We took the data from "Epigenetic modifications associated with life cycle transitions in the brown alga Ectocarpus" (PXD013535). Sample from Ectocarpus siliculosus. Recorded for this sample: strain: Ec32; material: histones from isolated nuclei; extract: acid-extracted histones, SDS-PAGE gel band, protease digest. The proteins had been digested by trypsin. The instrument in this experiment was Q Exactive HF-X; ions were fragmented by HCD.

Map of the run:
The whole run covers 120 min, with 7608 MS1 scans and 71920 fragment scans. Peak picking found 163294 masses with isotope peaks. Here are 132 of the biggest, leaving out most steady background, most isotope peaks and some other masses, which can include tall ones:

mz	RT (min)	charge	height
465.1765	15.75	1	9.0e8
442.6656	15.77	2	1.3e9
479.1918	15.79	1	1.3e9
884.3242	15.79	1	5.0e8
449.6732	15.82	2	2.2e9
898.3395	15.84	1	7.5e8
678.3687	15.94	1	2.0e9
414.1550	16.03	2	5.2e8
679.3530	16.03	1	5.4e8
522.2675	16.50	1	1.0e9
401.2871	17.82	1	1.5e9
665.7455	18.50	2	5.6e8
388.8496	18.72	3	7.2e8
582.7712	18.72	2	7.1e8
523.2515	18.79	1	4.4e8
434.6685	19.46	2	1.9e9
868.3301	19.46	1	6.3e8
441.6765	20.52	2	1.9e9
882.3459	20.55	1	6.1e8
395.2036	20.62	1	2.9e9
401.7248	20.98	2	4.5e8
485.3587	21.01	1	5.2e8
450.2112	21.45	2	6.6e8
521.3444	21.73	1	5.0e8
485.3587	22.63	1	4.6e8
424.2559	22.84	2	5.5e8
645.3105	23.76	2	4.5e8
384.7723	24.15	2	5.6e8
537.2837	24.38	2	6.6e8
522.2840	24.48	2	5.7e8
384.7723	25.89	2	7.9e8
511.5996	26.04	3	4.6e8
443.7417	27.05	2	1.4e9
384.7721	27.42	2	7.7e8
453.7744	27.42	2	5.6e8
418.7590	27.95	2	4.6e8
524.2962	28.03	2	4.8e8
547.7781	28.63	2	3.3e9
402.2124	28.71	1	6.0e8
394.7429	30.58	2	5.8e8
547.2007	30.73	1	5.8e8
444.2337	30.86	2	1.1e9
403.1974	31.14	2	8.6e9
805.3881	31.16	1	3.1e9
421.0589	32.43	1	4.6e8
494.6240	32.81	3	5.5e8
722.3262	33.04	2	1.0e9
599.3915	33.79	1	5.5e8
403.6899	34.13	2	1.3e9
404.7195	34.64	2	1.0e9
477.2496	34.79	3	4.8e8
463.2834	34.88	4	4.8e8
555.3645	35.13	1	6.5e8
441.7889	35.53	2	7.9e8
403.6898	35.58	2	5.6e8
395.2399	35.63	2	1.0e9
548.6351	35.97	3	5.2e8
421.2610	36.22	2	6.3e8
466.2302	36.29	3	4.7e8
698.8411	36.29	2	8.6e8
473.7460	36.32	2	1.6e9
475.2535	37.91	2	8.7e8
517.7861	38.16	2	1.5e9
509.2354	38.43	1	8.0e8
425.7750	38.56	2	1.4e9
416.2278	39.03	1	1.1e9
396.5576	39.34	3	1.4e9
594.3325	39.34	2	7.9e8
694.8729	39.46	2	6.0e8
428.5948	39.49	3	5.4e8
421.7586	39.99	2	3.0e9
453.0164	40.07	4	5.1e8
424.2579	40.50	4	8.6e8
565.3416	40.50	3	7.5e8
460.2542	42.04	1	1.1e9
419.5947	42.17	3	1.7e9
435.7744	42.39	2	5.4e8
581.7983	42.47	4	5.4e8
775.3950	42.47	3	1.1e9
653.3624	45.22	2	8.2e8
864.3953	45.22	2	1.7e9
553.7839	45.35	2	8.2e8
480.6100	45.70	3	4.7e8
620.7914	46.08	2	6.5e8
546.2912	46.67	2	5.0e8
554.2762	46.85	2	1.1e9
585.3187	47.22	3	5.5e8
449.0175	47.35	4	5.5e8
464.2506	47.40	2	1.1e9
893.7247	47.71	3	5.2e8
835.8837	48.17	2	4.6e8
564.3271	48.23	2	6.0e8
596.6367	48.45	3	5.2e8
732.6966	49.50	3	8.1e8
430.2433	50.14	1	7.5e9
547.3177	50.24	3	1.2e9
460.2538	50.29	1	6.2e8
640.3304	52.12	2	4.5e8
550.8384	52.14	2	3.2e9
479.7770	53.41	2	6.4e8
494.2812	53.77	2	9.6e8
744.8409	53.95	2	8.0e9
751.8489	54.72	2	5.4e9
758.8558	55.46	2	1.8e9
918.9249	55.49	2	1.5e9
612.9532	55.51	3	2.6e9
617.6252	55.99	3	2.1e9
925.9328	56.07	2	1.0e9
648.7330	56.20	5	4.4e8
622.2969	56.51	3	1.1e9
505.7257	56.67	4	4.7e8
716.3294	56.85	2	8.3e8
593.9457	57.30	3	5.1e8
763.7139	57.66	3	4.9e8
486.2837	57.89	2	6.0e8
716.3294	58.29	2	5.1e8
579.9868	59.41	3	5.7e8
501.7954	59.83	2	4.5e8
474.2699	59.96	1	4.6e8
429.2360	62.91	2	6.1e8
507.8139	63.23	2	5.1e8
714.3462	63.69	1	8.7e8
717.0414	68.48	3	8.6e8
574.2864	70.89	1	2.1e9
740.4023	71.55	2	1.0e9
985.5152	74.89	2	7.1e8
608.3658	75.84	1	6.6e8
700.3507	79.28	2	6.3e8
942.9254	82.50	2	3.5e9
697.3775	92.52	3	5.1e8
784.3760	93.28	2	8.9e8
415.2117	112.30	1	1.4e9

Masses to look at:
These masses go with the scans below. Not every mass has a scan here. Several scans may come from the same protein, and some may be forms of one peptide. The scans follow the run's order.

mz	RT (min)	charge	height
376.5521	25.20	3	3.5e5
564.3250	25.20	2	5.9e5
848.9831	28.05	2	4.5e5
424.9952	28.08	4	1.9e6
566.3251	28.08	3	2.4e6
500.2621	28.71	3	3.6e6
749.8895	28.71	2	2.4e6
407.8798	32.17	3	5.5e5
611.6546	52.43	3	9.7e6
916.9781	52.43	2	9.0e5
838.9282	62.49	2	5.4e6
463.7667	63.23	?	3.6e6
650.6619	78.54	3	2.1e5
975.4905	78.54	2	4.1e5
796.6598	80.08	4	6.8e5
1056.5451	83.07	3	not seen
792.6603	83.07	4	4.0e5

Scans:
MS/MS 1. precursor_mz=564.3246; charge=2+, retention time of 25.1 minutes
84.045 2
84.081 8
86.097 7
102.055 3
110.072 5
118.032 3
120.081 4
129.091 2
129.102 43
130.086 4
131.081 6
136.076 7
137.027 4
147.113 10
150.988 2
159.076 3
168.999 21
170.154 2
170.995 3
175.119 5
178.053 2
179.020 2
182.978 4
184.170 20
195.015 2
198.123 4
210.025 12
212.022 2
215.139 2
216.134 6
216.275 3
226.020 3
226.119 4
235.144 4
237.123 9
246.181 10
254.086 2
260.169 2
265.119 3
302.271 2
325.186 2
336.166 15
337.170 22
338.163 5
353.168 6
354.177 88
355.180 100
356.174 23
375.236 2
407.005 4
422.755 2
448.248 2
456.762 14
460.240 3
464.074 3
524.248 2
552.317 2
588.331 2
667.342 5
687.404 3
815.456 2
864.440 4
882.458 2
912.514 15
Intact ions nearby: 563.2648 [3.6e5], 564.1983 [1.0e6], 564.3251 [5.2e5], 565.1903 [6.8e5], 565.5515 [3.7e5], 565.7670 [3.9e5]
Potential peptides:
- SKPQVQVDVK (probable)
Peak identities: Q-NH3 immonium 84.045, K-NH3 immonium 84.081, y1-H2O 129.102, y1-NH3 130.086, y1 147.113, b2-H2O 198.123, b2 216.134, y2 246.181, y8-NH3++ 448.248, y8++ 456.762, y5 588.331, y6 687.404, y7 815.456, b8 882.458, y8 912.514

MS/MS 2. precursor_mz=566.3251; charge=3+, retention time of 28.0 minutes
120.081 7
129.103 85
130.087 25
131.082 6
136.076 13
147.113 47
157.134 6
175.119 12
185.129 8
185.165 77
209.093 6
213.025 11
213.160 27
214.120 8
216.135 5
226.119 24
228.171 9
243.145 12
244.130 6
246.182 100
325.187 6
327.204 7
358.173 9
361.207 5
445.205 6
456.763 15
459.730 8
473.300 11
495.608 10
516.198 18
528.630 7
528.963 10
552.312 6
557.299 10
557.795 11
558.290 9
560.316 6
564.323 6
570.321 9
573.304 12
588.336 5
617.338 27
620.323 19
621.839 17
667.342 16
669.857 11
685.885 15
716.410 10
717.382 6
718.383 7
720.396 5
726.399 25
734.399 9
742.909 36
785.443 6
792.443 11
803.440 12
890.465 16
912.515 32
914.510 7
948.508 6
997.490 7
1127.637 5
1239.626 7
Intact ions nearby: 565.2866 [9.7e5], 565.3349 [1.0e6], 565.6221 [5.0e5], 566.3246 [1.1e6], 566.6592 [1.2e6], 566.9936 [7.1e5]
Against scan 1, the neutral mass is about 569.32 Da heavier. Recurring here: that scan's y1, y2, y5, y8 and y8++. Moved by the same mass: scan 1's b2 to 785.443 (b7 here).
Potential peptides:
- IVNKDSKPQVQVDVK (secure)
Peak identities: y1-H2O 129.103, y1-NH3 130.087, y1 147.113, a2 185.165, b2 213.160, internal VN 214.120, internal SK 216.135, internal PQ 226.119, y2-H2O 228.171, internal NK 243.145, internal KD 244.130, y2 246.182, internal PQV 325.187, b3 327.204, internal NKD 358.173, y3 361.207, internal NKDS 445.205, y8++ 456.763, y13+++ 495.608, y14+++ 528.630, y14+++ M+1 528.963, b5-H2O 552.312, parent-H2O+++ 560.316, y10++ 564.323, b5 570.321, y5 588.336, y11++ 621.839, internal PQVQVD 667.342, y12++ 685.885, b13-H2O++ 717.382, b13++ 726.399, y13-NH3++ 734.399, y13++ 742.909, b7 785.443, y14++ 792.443, y8 912.515, y10 1127.637

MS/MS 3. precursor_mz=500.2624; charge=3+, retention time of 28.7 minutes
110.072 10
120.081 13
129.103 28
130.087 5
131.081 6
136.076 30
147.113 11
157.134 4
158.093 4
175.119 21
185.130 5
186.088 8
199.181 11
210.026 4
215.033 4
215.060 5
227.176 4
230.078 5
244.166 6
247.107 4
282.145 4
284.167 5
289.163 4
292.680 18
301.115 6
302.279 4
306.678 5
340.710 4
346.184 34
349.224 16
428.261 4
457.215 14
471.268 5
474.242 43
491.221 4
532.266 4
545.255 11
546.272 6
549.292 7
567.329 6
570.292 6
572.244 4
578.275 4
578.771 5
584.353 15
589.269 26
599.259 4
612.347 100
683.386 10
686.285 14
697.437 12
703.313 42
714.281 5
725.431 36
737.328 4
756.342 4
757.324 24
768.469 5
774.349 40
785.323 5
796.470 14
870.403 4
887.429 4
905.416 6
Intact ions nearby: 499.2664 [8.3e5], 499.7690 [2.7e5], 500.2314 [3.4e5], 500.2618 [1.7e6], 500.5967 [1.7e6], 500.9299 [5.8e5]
Potential peptides:
- GGRVEIIANDQGNR (secure)
Peak identities: internal IA-CO 157.134, y1-NH3 158.093, y1 175.119, internal IA 185.130, internal AN 186.088, internal II-CO 199.181, internal II 227.176, internal ND 230.078, y2 289.163, internal AND 301.115, b6++ 306.678, y3 346.184, y4-NH3 457.215, y4 474.242, y5-NH3 572.244, a6 584.353, y5 589.269, b6 612.347, y6-NH3 686.285, a7 697.437, y6 703.313, b7 725.431, y7-H2O 756.342, y7-NH3 757.324, a8 768.469, y7 774.349, b8 796.470, y8-NH3 870.403, y8 887.429

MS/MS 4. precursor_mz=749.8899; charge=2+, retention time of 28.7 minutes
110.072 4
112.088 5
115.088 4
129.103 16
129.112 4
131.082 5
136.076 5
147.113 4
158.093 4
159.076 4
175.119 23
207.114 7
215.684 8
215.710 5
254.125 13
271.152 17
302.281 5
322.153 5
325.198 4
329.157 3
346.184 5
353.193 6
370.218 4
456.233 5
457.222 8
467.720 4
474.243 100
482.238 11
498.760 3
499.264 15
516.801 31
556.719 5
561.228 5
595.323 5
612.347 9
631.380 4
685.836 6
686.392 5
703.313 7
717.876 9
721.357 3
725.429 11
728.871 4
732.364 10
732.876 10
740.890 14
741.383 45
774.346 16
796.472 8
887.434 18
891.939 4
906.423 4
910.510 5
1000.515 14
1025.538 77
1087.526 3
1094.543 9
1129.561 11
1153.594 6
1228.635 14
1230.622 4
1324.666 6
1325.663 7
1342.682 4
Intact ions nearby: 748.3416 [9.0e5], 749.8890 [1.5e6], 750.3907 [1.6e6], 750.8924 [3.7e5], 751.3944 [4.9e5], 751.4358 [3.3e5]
Same neutral mass as scan 3, at another charge and at about the same time. The peaks in common include scan 3's b7, b8, y1, y3, y4, y6, y7 and y8.
Potential peptides:
- GGRVEIIANDQGNR (secure)
Peak identities: R-NH3 immonium 112.088, R immonium 129.112, y1-NH3 158.093, y1 175.119, b3-NH3 254.125, b3 271.152, y3-NH3 329.157, y3 346.184, b4-NH3 353.193, b4 370.218, y4-H2O 456.233, y4-NH3 457.222, y4 474.243, b5-NH3 482.238, b5 499.264, b6-NH3 595.323, b6 612.347, y6 703.313, b7 725.429, parent-H2O++ 740.890, parent-NH3++ 741.383, y7 774.346, b8 796.472, y8 887.434, b9 910.510, y9 1000.515, b10 1025.538, y10 1129.561, b11 1153.594, y11 1228.635, b13 1324.666, b13 M+1 1325.663

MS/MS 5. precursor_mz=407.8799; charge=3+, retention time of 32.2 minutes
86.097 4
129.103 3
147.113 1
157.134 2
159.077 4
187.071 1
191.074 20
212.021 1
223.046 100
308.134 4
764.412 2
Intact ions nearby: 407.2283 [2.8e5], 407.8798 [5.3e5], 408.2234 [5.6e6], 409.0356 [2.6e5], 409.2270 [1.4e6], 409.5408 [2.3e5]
Potential peptides:
- DAGTISGMSVKR (uncertain)
Peak identities: L/I immonium 86.097, a2 159.077, b2 187.071, y7 764.412

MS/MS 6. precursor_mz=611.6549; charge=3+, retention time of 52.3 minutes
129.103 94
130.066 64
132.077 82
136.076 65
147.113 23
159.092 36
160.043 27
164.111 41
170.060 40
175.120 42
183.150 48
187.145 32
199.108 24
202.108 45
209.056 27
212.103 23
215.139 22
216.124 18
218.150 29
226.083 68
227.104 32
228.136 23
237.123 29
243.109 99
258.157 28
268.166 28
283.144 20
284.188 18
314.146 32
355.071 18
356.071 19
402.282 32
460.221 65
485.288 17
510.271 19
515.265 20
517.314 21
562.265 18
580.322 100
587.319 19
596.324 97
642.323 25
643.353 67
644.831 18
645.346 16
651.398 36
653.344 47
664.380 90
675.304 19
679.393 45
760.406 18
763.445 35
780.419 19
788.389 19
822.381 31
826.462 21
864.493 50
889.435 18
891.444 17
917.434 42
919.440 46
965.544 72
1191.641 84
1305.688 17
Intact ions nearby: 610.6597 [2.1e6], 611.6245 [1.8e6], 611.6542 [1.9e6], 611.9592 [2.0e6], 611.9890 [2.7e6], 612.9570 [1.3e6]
Potential peptides:
- NQATINPETTVFDVKR (secure)
Peak identities: y1 175.120, b2-NH3 226.083, b2 243.109, b3 314.146, y3 402.282, b5-H2O 510.271, y4 517.314, y10-H2O++ 587.319, y10++ 596.324, b6 642.323, y11-NH3++ 644.831, y11++ 653.344, y5 664.380, y13++ 760.406, y6 763.445, y7 864.493, y8 965.544, y10 1191.641, y11 1305.688

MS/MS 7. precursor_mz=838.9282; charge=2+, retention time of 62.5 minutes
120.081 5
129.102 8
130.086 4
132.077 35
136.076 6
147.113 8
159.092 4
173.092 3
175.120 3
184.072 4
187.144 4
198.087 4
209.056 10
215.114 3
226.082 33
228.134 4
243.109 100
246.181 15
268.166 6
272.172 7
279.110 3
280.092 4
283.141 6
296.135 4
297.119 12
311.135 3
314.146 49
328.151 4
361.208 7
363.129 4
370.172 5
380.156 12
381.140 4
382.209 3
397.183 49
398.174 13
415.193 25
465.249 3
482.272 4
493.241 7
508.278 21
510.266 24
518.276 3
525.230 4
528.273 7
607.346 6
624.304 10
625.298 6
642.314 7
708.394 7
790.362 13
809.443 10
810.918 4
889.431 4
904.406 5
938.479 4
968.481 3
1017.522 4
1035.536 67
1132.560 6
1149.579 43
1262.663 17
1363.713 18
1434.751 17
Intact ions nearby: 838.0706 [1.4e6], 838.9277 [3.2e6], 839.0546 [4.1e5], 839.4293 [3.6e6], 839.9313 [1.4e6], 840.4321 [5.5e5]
Relative to scan 6, this peptide measures about 156.10 Da lighter. Shared peaks include that scan's b2 and b3. Shifted by that mass: scan 6's y3 to 246.181 (y2 here), y4 to 361.208 (y3 here), y5 to 508.278 (y4 here), y6 to 607.346 (y5 here), y7 to 708.394 (y6 here).
Potential peptides:
- NQATINPETTVFDVK (secure)
Peak identities: F immonium 120.081, y1-H2O 129.102, y1-NH3 130.086, y1 147.113, internal AT 173.092, a2 215.114, b2-NH3 226.082, internal IN 228.134, b2 243.109, y2 246.181, b3-H2O 296.135, b3-NH3 297.119, b3 314.146, internal PET 328.151, y3 361.208, b4-H2O 397.183, b4 415.193, y4 508.278, b5-H2O 510.266, y9++ 518.276, b5 528.273, y5 607.346, b6-NH3 625.298, y6 708.394, y7 809.443, y8 938.479, y9-H2O 1017.522, y9 1035.536, y10-NH3 1132.560, y10 1149.579, y11 1262.663, y12 1363.713, y13 1434.751

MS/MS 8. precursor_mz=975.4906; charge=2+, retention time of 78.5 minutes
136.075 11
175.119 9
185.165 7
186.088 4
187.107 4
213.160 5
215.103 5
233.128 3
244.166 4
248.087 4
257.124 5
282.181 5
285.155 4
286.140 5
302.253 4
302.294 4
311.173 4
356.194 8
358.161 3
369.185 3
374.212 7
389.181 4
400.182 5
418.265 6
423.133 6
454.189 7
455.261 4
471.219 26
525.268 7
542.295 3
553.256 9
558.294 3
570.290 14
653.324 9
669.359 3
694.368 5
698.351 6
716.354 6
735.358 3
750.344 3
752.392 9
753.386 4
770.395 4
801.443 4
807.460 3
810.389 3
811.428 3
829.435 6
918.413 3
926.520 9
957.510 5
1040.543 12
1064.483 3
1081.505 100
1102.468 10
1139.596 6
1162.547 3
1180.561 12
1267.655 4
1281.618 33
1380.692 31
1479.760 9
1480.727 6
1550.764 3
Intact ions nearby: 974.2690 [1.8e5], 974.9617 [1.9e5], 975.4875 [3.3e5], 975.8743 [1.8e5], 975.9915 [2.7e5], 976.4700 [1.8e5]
Potential peptides:
- DVANAVVTVPAYFNDAQR (secure)
Peak identities: Y immonium 136.075, y1 175.119, internal AN 186.088, a2 187.107, b2 215.103, internal ANA 257.124, internal VAN 285.155, b3 286.140, internal VANA 356.194, y3 374.212, b4 400.182, b5-NH3 454.189, b5 471.219, a6 542.295, b6-NH3 553.256, b6 570.290, b7 669.359, y6 750.344, b8-H2O 752.392, b8-NH3 753.386, b8 770.395, y9-NH3 1064.483, y9 1081.505, y10-H2O 1162.547, y10 1180.561, y11 1281.618, y12 1380.692, y13 1479.760

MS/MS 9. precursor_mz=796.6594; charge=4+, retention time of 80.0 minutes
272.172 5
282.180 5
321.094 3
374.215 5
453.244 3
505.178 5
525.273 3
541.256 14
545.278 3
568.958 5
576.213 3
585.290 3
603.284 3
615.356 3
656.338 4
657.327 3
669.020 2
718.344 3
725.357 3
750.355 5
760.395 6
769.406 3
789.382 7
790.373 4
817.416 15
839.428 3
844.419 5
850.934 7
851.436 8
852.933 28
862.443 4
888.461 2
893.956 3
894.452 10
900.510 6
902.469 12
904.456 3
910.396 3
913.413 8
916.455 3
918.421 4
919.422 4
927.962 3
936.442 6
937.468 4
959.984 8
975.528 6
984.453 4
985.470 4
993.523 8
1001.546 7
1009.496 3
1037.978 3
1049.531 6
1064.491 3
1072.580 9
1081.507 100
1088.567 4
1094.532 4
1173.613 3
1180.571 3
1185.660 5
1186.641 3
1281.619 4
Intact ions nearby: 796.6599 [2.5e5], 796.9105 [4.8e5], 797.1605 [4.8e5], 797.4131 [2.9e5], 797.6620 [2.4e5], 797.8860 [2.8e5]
Compared with scan 8, the neutral mass is about 1233.64 Da heavier. The peaks in common include that scan's y3, y6, y9, y10 and y11.
Potential peptides:
- M(ox)KEIAEAFLGKDVANAVVTVPAYFNDAQR (secure)
Peak identities: y3 374.215, b9++ 525.273, y9++ 541.256, b15+++ 545.278, b16+++ 568.958, y5 603.284, b6 718.344, y6 750.355, b14++ 760.395, b7 789.382, b15++ 817.416, b16-NH3++ 844.419, b16++ 852.933, b17-NH3++ 893.956, b17++ 902.469, y7 913.413, b8-NH3 919.422, b8 936.442, b26+++ 937.468, y8 984.453, b19-H2O++ 993.523, b9 1049.531, y9 1081.507, y10 1180.571, y11 1281.619

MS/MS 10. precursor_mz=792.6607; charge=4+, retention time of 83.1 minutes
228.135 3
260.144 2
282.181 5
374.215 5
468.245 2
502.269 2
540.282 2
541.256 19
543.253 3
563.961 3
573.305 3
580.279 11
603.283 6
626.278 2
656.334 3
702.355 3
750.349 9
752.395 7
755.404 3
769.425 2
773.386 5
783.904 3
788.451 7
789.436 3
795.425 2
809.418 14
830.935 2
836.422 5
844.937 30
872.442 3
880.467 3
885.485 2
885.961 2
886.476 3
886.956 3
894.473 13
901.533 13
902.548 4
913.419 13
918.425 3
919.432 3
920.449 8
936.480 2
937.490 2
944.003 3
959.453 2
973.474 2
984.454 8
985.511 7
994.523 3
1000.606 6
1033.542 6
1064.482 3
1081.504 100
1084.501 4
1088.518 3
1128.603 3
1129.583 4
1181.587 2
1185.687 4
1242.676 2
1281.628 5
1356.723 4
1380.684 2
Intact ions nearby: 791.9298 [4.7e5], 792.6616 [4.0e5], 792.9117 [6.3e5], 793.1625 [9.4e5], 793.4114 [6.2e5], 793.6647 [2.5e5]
Against scan 9, this peptide measures about 15.99 Da lighter. Recurring here: scan 9's y3, y5, y6, y7, y8, y9, y9++ and y11. Shifted by that mass, divided by the ion's charge: scan 9's b6 to 702.355, b7 to 773.386, b8 to 920.449, b9 to 1033.542, b14++ to 752.395.
Potential peptides:
- MKEIAEAFLGKDVANAVVTVPAYFNDAQR (secure)
Peak identities: b2 260.144, y3 374.215, b4 502.269, y9++ 541.256, b5 573.305, y5 603.283, b6 702.355, y6 750.349, b14++ 752.395, b7 773.386, b15++ 809.418, b16-NH3++ 836.422, b16++ 844.937, b17-NH3++ 885.961, b17++ 894.473, y7 913.419, b8 920.449, b18++ 944.003, y8 984.454, b19-H2O++ 985.511, b19++ 994.523, b9 1033.542, y9-NH3 1064.482, y9 1081.504, y11 1281.628, y12 1380.684
Looks chimeric with: SNNNIVTSSFEGQVIDIQTLAK (3+), giving b5 543.253, y7 788.451, y8 901.533, y9 1000.606, y11 1185.687

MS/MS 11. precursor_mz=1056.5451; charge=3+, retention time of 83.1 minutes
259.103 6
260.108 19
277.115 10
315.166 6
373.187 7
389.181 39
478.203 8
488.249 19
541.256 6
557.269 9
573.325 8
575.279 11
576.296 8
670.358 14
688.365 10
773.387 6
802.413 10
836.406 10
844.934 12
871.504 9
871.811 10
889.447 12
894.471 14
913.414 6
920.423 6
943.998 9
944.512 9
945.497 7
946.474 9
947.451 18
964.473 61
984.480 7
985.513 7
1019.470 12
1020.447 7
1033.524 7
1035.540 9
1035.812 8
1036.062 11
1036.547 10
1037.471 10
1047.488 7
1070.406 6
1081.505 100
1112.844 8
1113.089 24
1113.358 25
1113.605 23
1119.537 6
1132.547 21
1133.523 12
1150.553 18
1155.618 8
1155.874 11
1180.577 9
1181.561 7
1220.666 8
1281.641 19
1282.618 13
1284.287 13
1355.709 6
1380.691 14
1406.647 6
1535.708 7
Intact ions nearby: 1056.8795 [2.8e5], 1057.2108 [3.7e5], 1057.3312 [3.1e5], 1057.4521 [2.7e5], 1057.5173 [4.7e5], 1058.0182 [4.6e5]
The same neutral mass as scan 10, in a different charge state and at about the same time. The peaks in common include scan 10's b16++, b17++, b18++, y7, y9, y9++, y11 and y12.
Potential peptides:
- MKEIAEAFLGKDVANAVVTVPAYFNDAQR (probable)
Peak identities: b3 389.181, y9++ 541.256, b7 773.387, b16++ 844.934, b17++ 894.471, y7 913.414, b18++ 943.998, b19-H2O++ 985.513, b9 1033.524, b20-NH3++ 1035.540, y9 1081.505, y10 1180.577, y11 1281.641, y12 1380.691

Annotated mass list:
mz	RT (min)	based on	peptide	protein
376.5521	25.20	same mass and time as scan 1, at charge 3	SKPQVQVDVK	HSP
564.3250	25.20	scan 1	SKPQVQVDVK	HSP
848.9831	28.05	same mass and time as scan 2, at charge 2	IVNKDSKPQVQVDVK	HSP
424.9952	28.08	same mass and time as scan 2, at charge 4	IVNKDSKPQVQVDVK	HSP
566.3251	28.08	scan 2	IVNKDSKPQVQVDVK	HSP
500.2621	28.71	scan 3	GGRVEIIANDQGNR	HSP
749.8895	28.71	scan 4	GGRVEIIANDQGNR	HSP
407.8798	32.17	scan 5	DAGTISGMSVKR (uncertain)	HSP, if the peptide is right
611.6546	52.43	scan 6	NQATINPETTVFDVKR	HSP
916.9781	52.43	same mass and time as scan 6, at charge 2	NQATINPETTVFDVKR	HSP
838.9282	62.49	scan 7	NQATINPETTVFDVK	HSP
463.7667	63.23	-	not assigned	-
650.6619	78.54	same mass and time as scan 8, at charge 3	DVANAVVTVPAYFNDAQR	HSP
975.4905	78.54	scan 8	DVANAVVTVPAYFNDAQR	HSP
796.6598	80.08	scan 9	M(ox)KEIAEAFLGKDVANAVVTVPAYFNDAQR	HSP
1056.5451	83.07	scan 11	MKEIAEAFLGKDVANAVVTVPAYFNDAQR	HSP
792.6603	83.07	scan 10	MKEIAEAFLGKDVANAVVTVPAYFNDAQR	HSP

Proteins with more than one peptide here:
- Scans 1, 2, 3, 4, 6, 7, 8, 9, 10 and 11: 7 peptides of Molecular chaperones GRP78/BiP/KAR2, HSP70 superfamily (HSP, D7FQC8). These scans cover residues 49-62, 84-99, 121-135 and 154-182 of its 657 residues. Scan 5 may belong here too.